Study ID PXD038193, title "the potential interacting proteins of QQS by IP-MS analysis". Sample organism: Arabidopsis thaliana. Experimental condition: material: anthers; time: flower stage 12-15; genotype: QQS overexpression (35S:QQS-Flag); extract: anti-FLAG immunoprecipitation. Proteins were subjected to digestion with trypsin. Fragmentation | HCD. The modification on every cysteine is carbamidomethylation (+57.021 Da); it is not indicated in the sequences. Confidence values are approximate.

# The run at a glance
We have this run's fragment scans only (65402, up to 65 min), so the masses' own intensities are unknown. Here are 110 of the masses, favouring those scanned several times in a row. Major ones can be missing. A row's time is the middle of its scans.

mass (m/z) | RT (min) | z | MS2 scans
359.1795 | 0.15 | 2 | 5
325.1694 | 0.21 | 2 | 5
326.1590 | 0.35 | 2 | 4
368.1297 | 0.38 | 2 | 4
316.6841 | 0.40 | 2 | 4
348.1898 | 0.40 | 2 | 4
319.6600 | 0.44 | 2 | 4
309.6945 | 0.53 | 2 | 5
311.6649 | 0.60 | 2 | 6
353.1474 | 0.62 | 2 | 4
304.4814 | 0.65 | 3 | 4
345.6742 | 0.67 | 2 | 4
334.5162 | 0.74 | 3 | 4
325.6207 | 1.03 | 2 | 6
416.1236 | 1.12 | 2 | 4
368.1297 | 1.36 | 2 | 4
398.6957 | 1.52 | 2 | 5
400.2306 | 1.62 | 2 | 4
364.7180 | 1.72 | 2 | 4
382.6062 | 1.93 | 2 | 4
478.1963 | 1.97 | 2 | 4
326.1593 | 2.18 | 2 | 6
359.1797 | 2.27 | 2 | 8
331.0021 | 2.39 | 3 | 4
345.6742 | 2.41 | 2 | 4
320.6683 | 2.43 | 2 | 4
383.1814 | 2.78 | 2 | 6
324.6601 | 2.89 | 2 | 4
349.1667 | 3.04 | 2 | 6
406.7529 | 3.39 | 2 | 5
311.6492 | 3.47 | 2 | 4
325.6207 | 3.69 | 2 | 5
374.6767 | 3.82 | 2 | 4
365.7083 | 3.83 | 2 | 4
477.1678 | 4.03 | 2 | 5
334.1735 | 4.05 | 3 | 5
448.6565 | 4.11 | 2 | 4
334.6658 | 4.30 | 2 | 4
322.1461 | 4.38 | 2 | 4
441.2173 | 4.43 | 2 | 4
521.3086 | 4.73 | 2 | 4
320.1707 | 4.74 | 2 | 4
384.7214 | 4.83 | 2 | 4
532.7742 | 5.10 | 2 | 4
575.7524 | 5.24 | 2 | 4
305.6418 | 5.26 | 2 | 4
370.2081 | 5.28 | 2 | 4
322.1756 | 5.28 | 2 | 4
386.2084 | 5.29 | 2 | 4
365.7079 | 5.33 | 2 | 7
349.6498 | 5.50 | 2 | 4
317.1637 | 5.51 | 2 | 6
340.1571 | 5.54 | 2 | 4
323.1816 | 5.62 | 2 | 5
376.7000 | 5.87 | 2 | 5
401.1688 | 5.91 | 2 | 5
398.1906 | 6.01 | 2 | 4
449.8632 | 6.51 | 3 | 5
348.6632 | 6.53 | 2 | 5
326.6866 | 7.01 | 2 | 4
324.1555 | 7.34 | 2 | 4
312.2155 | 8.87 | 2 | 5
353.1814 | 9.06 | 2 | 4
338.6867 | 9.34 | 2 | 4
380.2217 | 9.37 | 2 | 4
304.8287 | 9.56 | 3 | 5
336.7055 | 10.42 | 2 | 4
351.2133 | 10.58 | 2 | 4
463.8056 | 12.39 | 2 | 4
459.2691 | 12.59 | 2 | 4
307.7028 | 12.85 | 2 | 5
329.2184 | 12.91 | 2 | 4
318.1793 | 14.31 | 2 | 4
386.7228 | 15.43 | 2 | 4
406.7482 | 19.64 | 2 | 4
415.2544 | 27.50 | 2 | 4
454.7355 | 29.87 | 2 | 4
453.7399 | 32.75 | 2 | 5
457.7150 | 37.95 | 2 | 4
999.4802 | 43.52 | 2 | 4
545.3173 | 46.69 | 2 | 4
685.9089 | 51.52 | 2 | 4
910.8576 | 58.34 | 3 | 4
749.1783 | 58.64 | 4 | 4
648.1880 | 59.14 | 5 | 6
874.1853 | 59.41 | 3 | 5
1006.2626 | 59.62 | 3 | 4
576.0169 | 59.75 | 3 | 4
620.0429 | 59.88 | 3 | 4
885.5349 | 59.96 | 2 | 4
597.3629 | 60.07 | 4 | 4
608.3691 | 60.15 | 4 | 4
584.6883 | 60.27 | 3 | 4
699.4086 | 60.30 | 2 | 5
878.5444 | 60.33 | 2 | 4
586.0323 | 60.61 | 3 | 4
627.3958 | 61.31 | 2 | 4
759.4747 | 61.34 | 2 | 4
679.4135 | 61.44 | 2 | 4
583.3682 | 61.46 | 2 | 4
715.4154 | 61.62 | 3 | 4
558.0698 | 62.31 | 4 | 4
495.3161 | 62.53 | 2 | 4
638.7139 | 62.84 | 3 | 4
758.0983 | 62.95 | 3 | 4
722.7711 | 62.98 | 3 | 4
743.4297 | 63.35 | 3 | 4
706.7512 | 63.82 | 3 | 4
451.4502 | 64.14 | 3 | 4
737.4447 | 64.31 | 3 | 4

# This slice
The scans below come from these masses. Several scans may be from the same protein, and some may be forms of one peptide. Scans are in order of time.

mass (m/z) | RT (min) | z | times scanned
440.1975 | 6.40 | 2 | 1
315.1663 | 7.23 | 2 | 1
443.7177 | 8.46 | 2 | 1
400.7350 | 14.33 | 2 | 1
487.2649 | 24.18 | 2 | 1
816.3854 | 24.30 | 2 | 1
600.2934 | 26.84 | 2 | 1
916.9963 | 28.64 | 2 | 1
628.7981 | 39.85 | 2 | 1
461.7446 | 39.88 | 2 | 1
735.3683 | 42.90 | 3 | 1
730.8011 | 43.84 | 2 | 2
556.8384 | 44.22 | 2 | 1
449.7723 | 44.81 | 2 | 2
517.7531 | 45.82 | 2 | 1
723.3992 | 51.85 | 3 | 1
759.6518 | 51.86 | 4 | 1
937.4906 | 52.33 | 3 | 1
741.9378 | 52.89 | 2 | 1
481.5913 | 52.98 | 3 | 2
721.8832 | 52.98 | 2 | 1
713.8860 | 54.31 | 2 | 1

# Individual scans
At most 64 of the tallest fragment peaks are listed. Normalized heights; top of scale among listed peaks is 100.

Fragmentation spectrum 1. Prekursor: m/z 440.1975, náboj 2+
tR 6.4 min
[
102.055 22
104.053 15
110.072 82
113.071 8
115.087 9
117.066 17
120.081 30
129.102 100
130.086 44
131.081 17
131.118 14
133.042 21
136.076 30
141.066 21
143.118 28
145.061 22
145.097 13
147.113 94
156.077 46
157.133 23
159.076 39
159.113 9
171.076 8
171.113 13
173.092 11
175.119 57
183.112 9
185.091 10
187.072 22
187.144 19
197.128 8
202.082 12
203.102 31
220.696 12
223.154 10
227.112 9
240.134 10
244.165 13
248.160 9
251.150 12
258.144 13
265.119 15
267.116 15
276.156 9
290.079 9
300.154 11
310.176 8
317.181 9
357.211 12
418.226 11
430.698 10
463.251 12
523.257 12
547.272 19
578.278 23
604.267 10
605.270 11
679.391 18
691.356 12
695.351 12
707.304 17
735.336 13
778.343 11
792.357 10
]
Likeliest peptide: SGGMEAAEK
How sure: secure, 99%
Source protein: DEAD-box ATP-dependent RNA helicase 7 (RH7, Q39189)
Explained peaks:
E immonium	102.055
M immonium	104.053
a2	117.066
y1-H2O	129.102
y1-NH3	130.086
b2	145.061
y1	147.113
b3	202.082
y2-H2O	258.144
y2	276.156
y4	418.226
y5	547.272
y7	735.336
y8	792.357

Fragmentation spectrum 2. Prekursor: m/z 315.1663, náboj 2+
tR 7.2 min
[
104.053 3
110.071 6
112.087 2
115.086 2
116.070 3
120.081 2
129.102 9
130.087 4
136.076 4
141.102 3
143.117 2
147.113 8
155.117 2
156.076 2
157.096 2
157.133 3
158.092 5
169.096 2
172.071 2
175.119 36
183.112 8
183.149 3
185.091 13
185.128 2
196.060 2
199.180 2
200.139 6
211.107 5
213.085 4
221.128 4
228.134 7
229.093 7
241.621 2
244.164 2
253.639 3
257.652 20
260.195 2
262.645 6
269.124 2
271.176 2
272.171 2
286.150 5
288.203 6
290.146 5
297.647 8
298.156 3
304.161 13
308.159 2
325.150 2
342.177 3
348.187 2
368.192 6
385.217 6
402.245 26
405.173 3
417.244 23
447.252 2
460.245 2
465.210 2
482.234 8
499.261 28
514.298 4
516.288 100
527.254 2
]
Likeliest peptide: no reliable match

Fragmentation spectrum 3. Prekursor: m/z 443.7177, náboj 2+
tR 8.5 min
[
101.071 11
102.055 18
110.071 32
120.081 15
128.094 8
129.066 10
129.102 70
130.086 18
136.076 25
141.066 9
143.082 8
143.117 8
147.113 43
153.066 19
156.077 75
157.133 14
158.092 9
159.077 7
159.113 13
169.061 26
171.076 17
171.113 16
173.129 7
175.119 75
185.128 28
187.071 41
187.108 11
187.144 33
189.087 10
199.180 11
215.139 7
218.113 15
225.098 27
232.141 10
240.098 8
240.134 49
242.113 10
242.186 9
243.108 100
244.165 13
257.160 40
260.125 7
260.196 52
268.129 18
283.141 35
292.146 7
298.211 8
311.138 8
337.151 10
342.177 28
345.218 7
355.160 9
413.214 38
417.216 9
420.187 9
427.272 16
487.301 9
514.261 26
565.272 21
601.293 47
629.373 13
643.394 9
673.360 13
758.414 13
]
Likeliest peptide: EGVSTAVSH
How sure: secure, 99%
Source protein: UDP-arabinopyranose mutase 2 (RGP2, Q9LFW1) (or a close relative)
Explained peaks:
a1	102.055
H immonium	110.071
y1	156.077
a2	159.077
b2-H2O	169.061
b2	187.071
y2-H2O	225.098
internal STA-H2O	242.113
y2	243.108
internal STA	260.125
b3-H2O	268.129
y6-H2O++	292.146
y3	342.177
b4-H2O	355.160
y4	413.214
y5	514.261
y6	601.293

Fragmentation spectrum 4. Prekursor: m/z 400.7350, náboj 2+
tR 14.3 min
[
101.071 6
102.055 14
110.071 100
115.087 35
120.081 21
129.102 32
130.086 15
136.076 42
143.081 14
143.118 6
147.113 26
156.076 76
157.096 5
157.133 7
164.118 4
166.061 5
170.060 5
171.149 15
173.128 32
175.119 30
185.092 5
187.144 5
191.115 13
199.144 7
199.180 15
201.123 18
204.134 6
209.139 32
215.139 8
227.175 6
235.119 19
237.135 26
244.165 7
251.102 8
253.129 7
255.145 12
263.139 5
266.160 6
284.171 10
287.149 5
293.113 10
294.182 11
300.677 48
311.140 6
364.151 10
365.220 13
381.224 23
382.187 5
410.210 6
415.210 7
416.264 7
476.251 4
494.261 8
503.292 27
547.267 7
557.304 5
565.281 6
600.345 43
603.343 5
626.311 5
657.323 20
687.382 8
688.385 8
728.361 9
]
Likeliest peptide: LSPSQLR
How sure: uncertain, 60%
Other candidates: LSPEARK (outside chance, 35%)
Source protein: ATP sulfurylase 4, chloroplastic (APS4, Q9S7D8), if the peptide is right
Explained peaks, taking the likeliest candidate:
Q immonium	101.071
a2	173.128
y1	175.119
b2	201.123
y5++	300.677
y3	416.264
y4	503.292
y5	600.345
y6	687.382

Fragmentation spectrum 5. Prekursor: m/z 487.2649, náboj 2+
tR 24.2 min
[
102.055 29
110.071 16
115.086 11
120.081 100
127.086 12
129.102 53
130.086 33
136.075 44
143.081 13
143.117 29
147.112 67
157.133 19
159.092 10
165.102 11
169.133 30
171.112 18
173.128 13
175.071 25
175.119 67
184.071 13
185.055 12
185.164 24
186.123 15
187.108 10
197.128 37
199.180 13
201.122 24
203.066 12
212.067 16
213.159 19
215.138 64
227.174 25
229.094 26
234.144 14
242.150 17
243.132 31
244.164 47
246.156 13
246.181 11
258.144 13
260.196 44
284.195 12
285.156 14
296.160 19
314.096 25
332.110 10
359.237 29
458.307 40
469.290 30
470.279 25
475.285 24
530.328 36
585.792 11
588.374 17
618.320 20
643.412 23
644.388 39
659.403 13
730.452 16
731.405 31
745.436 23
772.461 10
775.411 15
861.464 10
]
Likeliest peptide: NNTWVIAR
How sure: secure, 99%
Source protein: Vacuolar fusion protein CCZ1 homolog B (CCZ1B, C0Z274)
Explained peaks:
W immonium	159.092
y1	175.119
b2-NH3	212.067
b2	229.094
y2	246.156
y3	359.237
y4	458.307
y5	644.388
y6	745.436

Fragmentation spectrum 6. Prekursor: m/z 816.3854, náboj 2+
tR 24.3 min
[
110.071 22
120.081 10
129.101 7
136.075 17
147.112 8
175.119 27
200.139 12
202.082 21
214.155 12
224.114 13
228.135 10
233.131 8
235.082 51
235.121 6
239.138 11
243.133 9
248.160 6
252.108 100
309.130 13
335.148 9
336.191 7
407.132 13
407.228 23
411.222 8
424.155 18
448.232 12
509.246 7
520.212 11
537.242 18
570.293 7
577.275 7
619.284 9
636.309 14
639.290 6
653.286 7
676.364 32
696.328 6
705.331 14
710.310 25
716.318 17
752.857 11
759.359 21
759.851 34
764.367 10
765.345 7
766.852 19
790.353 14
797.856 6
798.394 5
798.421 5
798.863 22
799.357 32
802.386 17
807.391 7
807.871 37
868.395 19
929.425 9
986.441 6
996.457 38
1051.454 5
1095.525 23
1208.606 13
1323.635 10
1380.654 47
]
Likeliest peptide: NHGDLVQYQELCR
How sure: secure, 99%
Source protein: 26S proteasome non-ATPase regulatory subunit 13 homolog A (RPN9A, Q8RWF0) (or a close relative)
Explained peaks:
H immonium	110.071
Y immonium	136.075
y1	175.119
internal VQ-CO	200.139
a2	224.114
internal VQ	228.135
b2-NH3	235.082
internal EL	243.133
b2	252.108
b3	309.130
y2	335.148
b4-NH3	407.132
b4	424.155
y3	448.232
a5	509.246
b5-NH3	520.212
b5	537.242
y4	577.275
b6-NH3	619.284
b6	636.309
y5	705.331
y12++	759.359
b7	764.367
parent-NH3++	807.871
y6	868.395
y7	996.457
y8	1095.525
y9	1208.606
y10	1323.635
y11	1380.654

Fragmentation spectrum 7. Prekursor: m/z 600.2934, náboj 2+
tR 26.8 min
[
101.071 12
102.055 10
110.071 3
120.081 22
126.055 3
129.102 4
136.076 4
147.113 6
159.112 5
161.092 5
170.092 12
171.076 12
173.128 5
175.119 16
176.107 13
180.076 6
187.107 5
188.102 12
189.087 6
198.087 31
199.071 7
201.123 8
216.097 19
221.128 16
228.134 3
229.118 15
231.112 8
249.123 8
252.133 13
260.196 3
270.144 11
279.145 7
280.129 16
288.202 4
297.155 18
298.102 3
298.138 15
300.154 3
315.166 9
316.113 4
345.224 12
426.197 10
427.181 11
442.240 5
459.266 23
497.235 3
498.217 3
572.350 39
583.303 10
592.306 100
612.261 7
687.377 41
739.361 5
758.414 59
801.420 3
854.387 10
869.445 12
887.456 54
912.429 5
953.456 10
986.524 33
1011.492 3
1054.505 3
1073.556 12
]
Likeliest peptide: TSVDSLSESFK
How sure: uncertain, 50%
Source protein: 26S proteasome non-ATPase regulatory subunit 13 homolog B (RPN9B, Q8GYA6), if the peptide is right
Explained peaks:
E immonium	102.055
F immonium	120.081
y1-H2O	129.102
y1	147.113
a2	161.092
b2-H2O	171.076
b2	189.087
b3-H2O	270.144
y8	912.429
y9	1011.492

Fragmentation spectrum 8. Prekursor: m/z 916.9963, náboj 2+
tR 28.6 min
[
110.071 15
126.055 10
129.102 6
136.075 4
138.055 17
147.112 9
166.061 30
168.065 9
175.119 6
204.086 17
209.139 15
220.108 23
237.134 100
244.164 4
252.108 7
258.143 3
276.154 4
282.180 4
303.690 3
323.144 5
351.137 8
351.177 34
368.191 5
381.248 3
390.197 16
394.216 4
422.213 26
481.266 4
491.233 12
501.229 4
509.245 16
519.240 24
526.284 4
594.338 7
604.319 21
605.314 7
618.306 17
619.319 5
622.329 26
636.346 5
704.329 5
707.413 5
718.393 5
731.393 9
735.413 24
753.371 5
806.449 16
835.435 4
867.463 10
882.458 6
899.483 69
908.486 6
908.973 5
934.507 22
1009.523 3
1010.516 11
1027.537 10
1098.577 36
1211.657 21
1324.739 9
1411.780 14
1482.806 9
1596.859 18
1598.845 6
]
Likeliest peptide: VHNASLIAQPALVENEK
How sure: secure, 99%
Source protein: 26S proteasome non-ATPase regulatory subunit 13 homolog A (RPN9A, Q8RWF0)
Explained peaks:
H immonium	110.071
y1-H2O	129.102
y1	147.112
a2	209.139
b2	237.134
internal HN	252.108
y2-H2O	258.143
y2	276.154
internal PAL	282.180
internal HNA	323.144
b3	351.177
internal AQPA	368.191
internal PALV	381.248
y3	390.197
a4	394.216
b4	422.213
b5-H2O	491.233
y4-H2O	501.229
b5	509.245
y4	519.240
a6	594.338
b6-H2O	604.319
y5	618.306
b6	622.329
b7-NH3	718.393
y6	731.393
b7	735.413
b8	806.449
b16-NH3++	835.435
y16++	867.463
y8-NH3	882.458
y8	899.483
parent-NH3++	908.486
b9	934.507
y9-H2O	1009.523
y9-NH3	1010.516
y9	1027.537
y10	1098.577
y11	1211.657
y12	1324.739
y13	1411.780
y14	1482.806
y15	1596.859

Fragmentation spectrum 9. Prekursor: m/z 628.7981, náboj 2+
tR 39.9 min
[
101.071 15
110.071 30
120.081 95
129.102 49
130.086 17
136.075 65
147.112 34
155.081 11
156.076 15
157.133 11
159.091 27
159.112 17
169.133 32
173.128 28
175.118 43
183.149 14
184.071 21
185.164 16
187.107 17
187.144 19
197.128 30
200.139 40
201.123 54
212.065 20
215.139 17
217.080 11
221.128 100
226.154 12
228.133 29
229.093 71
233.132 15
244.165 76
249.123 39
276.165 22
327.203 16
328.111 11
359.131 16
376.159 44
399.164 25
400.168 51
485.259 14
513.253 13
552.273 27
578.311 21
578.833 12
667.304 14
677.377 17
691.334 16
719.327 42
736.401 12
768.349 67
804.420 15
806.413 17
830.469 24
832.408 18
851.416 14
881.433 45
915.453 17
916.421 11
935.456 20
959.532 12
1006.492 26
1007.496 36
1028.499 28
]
Likeliest peptide: NNFITDFETR
How sure: secure, 99%
Source protein: 26S proteasome non-ATPase regulatory subunit 13 homolog B (RPN9B, Q8GYA6)
Explained peaks:
F immonium	120.081
y1	175.118
b2-NH3	212.065
b2	229.093
y2	276.165
b3-NH3	359.131
b3	376.159
y4	552.273
y5	667.304
y6	768.349
y7	881.433
y8	1028.499

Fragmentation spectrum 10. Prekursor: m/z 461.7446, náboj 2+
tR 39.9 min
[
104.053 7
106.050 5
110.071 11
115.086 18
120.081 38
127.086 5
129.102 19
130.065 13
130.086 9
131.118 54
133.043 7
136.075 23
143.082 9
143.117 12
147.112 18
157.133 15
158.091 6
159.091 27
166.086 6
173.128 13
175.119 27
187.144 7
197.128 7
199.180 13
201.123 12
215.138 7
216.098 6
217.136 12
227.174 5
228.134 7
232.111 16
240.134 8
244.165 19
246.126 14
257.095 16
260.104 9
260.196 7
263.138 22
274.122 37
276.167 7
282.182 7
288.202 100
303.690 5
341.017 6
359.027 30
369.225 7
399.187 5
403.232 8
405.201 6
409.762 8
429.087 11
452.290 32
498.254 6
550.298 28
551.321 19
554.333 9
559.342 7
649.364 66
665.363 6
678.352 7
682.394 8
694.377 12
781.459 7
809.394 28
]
Likeliest peptide: LCVFDLR
How sure: probable, 90%
Other candidates: ICVFDIR (outside chance, 10%)
Source protein: Vacuolar fusion protein CCZ1 homolog B (CCZ1B, C0Z274) (or a close relative)
Explained peaks, taking the likeliest candidate:
F immonium	120.081
C(cam) immonium	133.043
y1-NH3	158.091
y1	175.119
a2	246.126
b2	274.122
y2	288.202
y3	403.232
y6++	405.201
y4	550.298
y5	649.364
y6	809.394

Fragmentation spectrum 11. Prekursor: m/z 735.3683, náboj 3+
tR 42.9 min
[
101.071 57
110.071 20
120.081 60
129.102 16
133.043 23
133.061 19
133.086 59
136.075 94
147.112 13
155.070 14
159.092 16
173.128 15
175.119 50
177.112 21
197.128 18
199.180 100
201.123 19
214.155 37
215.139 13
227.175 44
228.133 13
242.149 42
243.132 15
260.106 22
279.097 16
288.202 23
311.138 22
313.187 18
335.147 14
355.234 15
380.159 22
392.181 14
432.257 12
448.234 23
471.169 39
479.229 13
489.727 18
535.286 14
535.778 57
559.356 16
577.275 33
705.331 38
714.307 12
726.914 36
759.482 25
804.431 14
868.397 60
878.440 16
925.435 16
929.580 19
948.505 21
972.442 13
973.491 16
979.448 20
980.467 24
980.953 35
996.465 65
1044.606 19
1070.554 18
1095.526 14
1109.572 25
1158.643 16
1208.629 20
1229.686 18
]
Compared with scan 6, this peptide measures about 572.33 Da heavier. Recurring here: scan 6's y1, y2, y3, y4, y5, y6, y7 and y8. Moved by the same mass: scan 6's b5 to 1109.572 (b10 here), b6 to 1208.629 (b11 here).
Likeliest peptide: ILQAFNHGDLVQYQELCR
How sure: secure, 99%
Source protein: 26S proteasome non-ATPase regulatory subunit 13 homolog A (RPN9A, Q8RWF0) (or a close relative)
Explained peaks:
Q immonium	101.071
H immonium	110.071
F immonium	120.081
C(cam) immonium	133.043
Y immonium	136.075
y1	175.119
a2	199.180
internal LQ-CO	214.155
internal EL-CO	215.139
b2	227.175
internal VQ	228.133
internal LQ	242.149
internal EL	243.132
internal LQA	313.187
y2	335.147
b3	355.234
y3	448.234
y7-H2O++	489.727
y4	577.275
y5	705.331
y6	868.397
y15++	925.435
y16-H2O++	980.467
y16-NH3++	980.953
y7	996.465
y8	1095.526
b10	1109.572
b11	1208.629

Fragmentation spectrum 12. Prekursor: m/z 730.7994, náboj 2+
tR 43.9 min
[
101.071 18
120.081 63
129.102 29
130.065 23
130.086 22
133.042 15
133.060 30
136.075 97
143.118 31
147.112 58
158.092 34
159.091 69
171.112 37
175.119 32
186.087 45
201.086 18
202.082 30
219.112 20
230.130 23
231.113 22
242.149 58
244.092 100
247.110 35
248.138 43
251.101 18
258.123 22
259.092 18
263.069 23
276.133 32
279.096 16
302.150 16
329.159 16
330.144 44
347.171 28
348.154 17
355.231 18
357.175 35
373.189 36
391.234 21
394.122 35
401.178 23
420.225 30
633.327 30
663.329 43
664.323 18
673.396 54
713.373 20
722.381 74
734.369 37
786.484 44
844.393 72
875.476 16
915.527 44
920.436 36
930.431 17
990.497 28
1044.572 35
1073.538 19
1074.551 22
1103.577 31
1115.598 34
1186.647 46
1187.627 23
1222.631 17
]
Likeliest peptide: YDDM[Oxidation]WAGWCIK
How sure: secure, 99%
Source protein: UDP-arabinopyranose mutase 2 (RGP2, Q9LFW1) (or a close relative)
Explained peaks:
y1-H2O	129.102
y1-NH3	130.086
C(cam) immonium	133.042
Y immonium	136.075
y1	147.112
W immonium	159.091
a2	251.101
b2	279.096
b3	394.122
y3	420.225
y5	663.329
y6	734.369
y7	920.436
Likely co-fragmented peptide: QFAAEEISAQVLR [z=2] - y1 175.119, b2 276.133, b3 347.171, y6 673.396, y7 786.484, y8 915.527, y10 1115.598

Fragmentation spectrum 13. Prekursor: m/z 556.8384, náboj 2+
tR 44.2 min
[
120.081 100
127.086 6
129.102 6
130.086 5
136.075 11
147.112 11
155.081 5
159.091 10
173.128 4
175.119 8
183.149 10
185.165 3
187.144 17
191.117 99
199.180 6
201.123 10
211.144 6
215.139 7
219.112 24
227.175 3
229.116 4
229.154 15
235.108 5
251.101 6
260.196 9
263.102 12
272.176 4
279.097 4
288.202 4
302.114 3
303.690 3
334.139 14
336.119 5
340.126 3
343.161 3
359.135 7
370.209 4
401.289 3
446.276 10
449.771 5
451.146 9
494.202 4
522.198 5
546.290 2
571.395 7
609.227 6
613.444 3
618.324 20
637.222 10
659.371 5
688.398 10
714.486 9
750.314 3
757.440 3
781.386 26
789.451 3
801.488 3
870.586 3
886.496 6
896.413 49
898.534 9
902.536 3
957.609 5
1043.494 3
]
Likeliest peptide: TIPLSIIAER
How sure: probable, 90%
Source protein: 26S proteasome non-ATPase regulatory subunit 13 homolog A (RPN9A, Q8RWF0)
Explained peaks:
y1	175.119
a2	187.144
b2	215.139
y8++	449.771
y6	688.398
y7	801.488
y8	898.534

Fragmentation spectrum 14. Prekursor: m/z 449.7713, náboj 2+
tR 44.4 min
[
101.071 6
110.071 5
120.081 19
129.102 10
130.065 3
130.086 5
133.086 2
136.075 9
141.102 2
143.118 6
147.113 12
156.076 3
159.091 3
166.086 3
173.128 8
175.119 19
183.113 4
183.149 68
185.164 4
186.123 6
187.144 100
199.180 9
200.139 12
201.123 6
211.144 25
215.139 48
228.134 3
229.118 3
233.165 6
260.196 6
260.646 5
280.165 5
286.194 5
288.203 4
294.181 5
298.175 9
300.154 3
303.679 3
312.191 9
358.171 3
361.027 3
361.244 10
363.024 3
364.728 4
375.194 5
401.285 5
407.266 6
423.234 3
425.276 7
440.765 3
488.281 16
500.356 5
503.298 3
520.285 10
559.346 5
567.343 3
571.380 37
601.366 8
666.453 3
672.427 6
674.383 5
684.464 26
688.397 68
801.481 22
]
Relative to scan 13, the neutral mass is about 214.13 Da lighter. Recurring here: scan 13's y1, y6 and y7.
Likeliest peptide: PLSIIAER
How sure: secure, 99%
Source protein: 26S proteasome non-ATPase regulatory subunit 13 homolog A (RPN9A, Q8RWF0)
Explained peaks:
y1	175.119
a2	183.149
b2	211.144
b3-H2O	280.165
b3	298.175
y3-NH3	358.171
y3	375.194
parent-H2O++	440.765
y4	488.281
y5	601.366
y6	688.397
y7	801.481

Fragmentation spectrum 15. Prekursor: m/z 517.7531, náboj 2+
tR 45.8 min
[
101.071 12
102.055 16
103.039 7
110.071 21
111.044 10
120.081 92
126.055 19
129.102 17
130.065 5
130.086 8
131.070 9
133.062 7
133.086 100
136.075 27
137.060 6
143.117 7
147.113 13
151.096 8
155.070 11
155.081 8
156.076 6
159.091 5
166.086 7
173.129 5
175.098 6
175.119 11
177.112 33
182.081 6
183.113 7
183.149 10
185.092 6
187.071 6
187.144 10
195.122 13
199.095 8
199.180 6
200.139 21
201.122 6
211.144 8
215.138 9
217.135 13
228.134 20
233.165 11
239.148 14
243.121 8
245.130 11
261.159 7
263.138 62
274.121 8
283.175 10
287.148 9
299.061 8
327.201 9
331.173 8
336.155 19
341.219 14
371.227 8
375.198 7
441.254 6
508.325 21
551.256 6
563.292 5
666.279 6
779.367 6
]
Likeliest peptide: NLLCPSSPF
How sure: uncertain, 40%
Source protein: UDP-arabinopyranose mutase 2 (RGP2, Q9LFW1), if the peptide is right
Explained peaks:
F immonium	120.081
y1	166.086
a2	200.139
b2	228.134
y2-H2O	245.130
y2	263.138
b3	341.219

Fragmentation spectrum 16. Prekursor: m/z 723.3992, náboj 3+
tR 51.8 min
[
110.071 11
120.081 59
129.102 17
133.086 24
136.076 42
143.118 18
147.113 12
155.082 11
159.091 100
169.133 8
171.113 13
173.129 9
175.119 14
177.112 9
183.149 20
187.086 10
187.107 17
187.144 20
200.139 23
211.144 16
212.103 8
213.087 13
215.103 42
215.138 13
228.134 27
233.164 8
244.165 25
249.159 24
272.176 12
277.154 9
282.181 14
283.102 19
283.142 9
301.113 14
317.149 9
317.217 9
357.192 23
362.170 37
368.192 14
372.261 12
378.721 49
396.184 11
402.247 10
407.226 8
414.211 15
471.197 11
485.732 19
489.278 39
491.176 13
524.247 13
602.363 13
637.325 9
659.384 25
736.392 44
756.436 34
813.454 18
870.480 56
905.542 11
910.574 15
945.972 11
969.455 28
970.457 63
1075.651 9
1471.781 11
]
Likeliest peptide: GLWLNIPDYDAPTQLVKPK
How sure: probable, 90%
Source protein: UDP-arabinopyranose mutase 2 (RGP2, Q9LFW1) (or a close relative)
Explained peaks:
y1-H2O	129.102
Y immonium	136.076
a2	143.118
y1	147.113
W immonium	159.091
b2	171.113
y2	244.165
b3	357.192
y3	372.261
internal WLN	414.211
internal PDYD	491.176
y13++	736.392
y8	910.574
y13	1471.781

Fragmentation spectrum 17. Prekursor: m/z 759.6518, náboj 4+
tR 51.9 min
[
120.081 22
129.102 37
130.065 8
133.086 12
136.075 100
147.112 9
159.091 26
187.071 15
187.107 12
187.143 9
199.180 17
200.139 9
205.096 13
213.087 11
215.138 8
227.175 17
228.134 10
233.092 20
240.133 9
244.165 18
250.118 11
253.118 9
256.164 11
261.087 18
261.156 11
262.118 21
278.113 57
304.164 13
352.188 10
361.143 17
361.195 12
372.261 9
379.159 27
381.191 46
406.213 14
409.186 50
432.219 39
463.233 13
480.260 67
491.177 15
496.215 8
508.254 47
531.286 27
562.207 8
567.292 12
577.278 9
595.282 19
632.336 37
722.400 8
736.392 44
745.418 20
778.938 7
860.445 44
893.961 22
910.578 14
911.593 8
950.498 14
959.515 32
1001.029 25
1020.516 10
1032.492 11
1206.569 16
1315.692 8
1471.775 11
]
Compared with scan 16, this peptide measures about 867.40 Da heavier. Shared peaks include scan 16's y1, y2, y3, y8, y13 and y13++.
Likeliest peptide: EGVSTAVSHGLWLNIPDYDAPTQLVKPK
How sure: uncertain, 60%
Source protein: UDP-arabinopyranose mutase 2 (RGP2, Q9LFW1) (or a close relative), if the peptide is right
Explained peaks:
y1-H2O	129.102
Y immonium	136.075
y1	147.112
W immonium	159.091
b2	187.071
y2	244.165
y3	372.261
internal PDYD	491.177
y13++	736.392
y8	910.578
b11-H2O	1020.516
y13	1471.775

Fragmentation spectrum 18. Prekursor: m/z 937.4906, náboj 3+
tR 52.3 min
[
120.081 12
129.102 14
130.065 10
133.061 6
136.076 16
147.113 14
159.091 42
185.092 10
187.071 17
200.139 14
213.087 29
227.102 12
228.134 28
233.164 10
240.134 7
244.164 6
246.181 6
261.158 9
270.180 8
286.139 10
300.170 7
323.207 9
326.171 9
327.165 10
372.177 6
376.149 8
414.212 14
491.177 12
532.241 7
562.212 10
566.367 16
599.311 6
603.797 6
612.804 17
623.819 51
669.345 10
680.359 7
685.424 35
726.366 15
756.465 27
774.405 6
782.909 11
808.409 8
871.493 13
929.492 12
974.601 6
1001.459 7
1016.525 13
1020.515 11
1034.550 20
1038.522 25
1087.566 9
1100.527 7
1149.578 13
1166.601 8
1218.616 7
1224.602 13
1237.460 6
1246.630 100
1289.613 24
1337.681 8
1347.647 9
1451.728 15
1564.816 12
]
Likeliest peptide: EGVSTAVSHGLWLNIPDYDAPTQLVK
How sure: probable, 90%
Source protein: UDP-arabinopyranose mutase 2 (RGP2, Q9LFW1) (or a close relative)
Explained peaks:
y1-H2O	129.102
Y immonium	136.076
y1	147.113
W immonium	159.091
internal PD-CO	185.092
b2	187.071
internal LN-CO	200.139
internal PD	213.087
internal LN	228.134
y4++	244.164
y2	246.181
b3	286.139
internal LW	300.170
internal IPD	326.171
internal PTQ	327.165
internal PDY	376.149
internal WLN	414.212
internal PDYD	491.177
internal PDYDA	562.212
b12-H2O++	603.797
b12++	612.804
y11++	623.819
b13++	669.345
y12++	680.359
y6	685.424
b14++	726.366
y7	756.465
b15++	782.909
y8	871.493
b11-H2O	1020.515
y9	1034.550
b11	1038.522
y10	1149.578
b12	1224.602
y11	1246.630
b13	1337.681
b14	1451.728
b15	1564.816

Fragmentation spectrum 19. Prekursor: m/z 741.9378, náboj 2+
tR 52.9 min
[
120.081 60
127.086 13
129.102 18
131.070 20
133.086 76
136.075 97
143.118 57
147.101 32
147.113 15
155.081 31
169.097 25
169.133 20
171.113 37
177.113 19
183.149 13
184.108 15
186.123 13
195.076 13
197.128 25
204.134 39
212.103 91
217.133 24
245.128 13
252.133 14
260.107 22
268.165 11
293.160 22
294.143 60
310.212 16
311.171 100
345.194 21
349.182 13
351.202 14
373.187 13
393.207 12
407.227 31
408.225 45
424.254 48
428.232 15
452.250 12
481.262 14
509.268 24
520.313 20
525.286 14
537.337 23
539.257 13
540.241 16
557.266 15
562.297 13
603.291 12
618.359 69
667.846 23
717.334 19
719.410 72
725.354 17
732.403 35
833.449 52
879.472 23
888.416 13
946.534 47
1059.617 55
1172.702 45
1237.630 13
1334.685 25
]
Likeliest peptide: NPVLLLNPLGGFTK
How sure: secure, 99%
Source protein: ATP sulfurylase 4, chloroplastic (APS4, Q9S7D8)
Explained peaks:
F immonium	120.081
y1-H2O	129.102
internal LG-CO	143.118
y1	147.113
internal PV-CO	169.133
internal LG	171.113
a2	184.108
b2-NH3	195.076
internal PV	197.128
b2	212.103
internal PLG	268.165
b3-H2O	293.160
b3-NH3	294.143
internal PVL	310.212
b3	311.171
y7-H2O++	351.202
b4-NH3	407.227
y8-H2O++	408.225
b4	424.254
y4	452.250
y5	509.268
b5-NH3	520.313
b5	537.337
y7	719.410
y8	833.449
y9	946.534
y10	1059.617
y11	1172.702

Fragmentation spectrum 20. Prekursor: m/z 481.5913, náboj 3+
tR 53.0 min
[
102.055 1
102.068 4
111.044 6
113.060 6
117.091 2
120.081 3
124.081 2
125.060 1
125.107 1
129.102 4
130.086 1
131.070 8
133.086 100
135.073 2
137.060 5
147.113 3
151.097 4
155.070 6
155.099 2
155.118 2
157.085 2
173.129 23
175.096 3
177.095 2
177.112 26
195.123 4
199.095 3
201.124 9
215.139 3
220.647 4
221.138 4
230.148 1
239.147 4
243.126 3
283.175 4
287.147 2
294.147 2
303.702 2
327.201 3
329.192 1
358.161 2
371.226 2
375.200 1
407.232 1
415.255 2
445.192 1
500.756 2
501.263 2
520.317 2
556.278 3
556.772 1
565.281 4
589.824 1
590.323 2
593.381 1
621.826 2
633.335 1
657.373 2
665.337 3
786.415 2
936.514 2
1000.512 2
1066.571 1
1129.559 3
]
Likeliest peptide: LSIEDVEHLLM[Oxidation]K
How sure: secure, 99%
Source protein: 26S proteasome non-ATPase regulatory subunit 13 homolog A (RPN9A, Q8RWF0) (or a close relative)
Explained peaks:
E immonium	102.055
y1-H2O	129.102
y1-NH3	130.086
y1	147.113
a2	173.129
b2	201.124
y2-CH4SO	230.148
y2	294.147
y5++	329.192
internal IED	358.161
y3	407.232
internal SIED	445.192
y8++	500.756
y4	520.317
y9-H2O++	556.278
y9-NH3++	556.772
y9++	565.281
y10-CH4SO++	589.824
y10-CH4SO++ 13C	590.323
y5-CH4SO	593.381
y10++	621.826
y5	657.373
y11++	665.337
y6	786.415
y8-CH4SO	936.514
y8	1000.512
y9	1129.559

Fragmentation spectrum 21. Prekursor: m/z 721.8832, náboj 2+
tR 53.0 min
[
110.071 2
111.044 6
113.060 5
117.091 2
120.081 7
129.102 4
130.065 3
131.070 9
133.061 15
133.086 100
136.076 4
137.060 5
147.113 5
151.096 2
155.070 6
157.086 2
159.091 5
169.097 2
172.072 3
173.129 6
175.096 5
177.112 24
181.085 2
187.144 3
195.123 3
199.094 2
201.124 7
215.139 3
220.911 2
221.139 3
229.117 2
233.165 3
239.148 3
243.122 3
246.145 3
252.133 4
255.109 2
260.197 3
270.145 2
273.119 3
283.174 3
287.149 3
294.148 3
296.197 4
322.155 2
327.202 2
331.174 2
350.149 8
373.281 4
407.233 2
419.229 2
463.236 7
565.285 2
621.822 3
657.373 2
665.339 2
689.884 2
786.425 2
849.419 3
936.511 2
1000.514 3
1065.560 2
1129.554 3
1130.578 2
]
The same neutral mass as scan 20, in a different charge state and at about the same time. Recurring here: that scan's y3, y5, y6, y8, y9, y9++, y10++ and y11++.
Likeliest peptide: LSIEDVEHLLM[Oxidation]K
How sure: probable, 90%
Source protein: 26S proteasome non-ATPase regulatory subunit 13 homolog A (RPN9A, Q8RWF0) (or a close relative)
Explained peaks:
H immonium	110.071
y1-H2O	129.102
y1	147.113
a2	173.129
b2	201.124
y2	294.148
b3-H2O	296.197
y3	407.233
y9++	565.285
y10++	621.822
y5	657.373
y11++	665.339
parent-CH4SO++	689.884
y6	786.425
y8-CH4SO	936.511
y8	1000.514
y9-CH4SO	1065.560
y9	1129.554

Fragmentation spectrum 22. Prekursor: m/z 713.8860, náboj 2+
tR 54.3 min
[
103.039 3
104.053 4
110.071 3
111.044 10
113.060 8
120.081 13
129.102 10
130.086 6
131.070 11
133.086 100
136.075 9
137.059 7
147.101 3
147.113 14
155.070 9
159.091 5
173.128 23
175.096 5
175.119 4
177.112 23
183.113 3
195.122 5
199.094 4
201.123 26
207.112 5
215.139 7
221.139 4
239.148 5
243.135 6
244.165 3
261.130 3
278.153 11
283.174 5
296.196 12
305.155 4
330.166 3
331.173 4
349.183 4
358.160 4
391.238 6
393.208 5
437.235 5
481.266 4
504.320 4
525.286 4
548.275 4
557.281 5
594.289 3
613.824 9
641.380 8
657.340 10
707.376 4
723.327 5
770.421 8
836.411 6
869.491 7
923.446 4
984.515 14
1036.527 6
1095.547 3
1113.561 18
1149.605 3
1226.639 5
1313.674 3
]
Against scan 21, the neutral mass is about 15.99 Da lighter. Shared peaks include scan 21's b2 and y1. Shifted by that mass: that scan's y2 to 278.153, y3 to 391.238, y5 to 641.380, y6 to 770.421, y8 to 984.515.
Likeliest peptide: LSIEDVEHLLMK
How sure: secure, 99%
Source protein: 26S proteasome non-ATPase regulatory subunit 13 homolog A (RPN9A, Q8RWF0) (or a close relative)
Explained peaks:
M immonium	104.053
H immonium	110.071
y1-H2O	129.102
y1-NH3	130.086
y1	147.113
a2	173.128
b2-H2O	183.113
b2	201.123
internal IE-CO	215.139
internal IE	243.135
y2-NH3	261.130
y2	278.153
b3-H2O	296.196
internal SIE	330.166
internal IED	358.160
y3	391.238
y4	504.320
y9-H2O++	548.275
y9++	557.281
y10++	613.824
y5	641.380
b6	657.340
y6	770.421
y7	869.491
b8	923.446
y8	984.515
b9	1036.527
y9-H2O	1095.547
y9	1113.561
b10	1149.605
y10	1226.639
y11	1313.674

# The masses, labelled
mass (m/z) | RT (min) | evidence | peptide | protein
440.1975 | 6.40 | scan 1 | SGGMEAAEK | RH7
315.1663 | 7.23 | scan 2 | unlabelled | -
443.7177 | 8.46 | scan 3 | EGVSTAVSH | RGP2 (or a close relative)
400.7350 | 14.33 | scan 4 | LSPSQLR (uncertain) | APS4, if the peptide is right
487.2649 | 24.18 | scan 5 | NNTWVIAR | CCZ1B
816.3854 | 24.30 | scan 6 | NHGDLVQYQELCR | RPN9A (or a close relative)
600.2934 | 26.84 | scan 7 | TSVDSLSESFK (uncertain) | RPN9B, if the peptide is right
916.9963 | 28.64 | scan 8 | VHNASLIAQPALVENEK | RPN9A
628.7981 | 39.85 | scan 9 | NNFITDFETR | RPN9B
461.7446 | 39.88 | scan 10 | LCVFDLR | CCZ1B (or a close relative)
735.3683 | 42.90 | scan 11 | ILQAFNHGDLVQYQELCR | RPN9A (or a close relative)
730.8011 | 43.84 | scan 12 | YDDM[Oxidation]WAGWCIK | RGP2 (or a close relative)
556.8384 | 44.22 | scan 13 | TIPLSIIAER | RPN9A
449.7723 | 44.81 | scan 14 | PLSIIAER | RPN9A
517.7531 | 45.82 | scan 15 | NLLCPSSPF (only a guess) | RGP2, if the peptide is right
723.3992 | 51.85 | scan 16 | GLWLNIPDYDAPTQLVKPK | RGP2 (or a close relative)
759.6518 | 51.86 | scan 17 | EGVSTAVSHGLWLNIPDYDAPTQLVKPK (uncertain) | RGP2 (or a close relative), if the peptide is right
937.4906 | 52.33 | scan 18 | EGVSTAVSHGLWLNIPDYDAPTQLVK | RGP2 (or a close relative)
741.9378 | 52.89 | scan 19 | NPVLLLNPLGGFTK | APS4
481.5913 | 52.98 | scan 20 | LSIEDVEHLLM[Oxidation]K | RPN9A (or a close relative)
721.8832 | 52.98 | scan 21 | LSIEDVEHLLM[Oxidation]K | RPN9A (or a close relative)
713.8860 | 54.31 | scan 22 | LSIEDVEHLLMK | RPN9A (or a close relative)

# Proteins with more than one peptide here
- Scans 3, 12, 16 and 18: 4 peptides of UDP-arabinopyranose mutase 2 (RGP2, Q9LFW1). These scans cover residues 166-193 and 244-254 of its 360 residues. Each could also come from a close relative. Scans 15 and 17 may belong here too.
- Scans 5 and 10: 2 peptides of Vacuolar fusion protein CCZ1 homolog B (CCZ1B, C0Z274). These scans cover residues 15-21 and 450-457 of its 497 residues. 1 of the peptides could also come from a close relative.
- Scans 6, 8, 11, 13, 14, 20, 21 and 22: 6 peptides of 26S proteasome non-ATPase regulatory subunit 13 homolog A (RPN9A, Q8RWF0). These scans cover residues 241-275, 299-308 and 311-322 of its 386 residues. 3 of the peptides could also come from a close relative.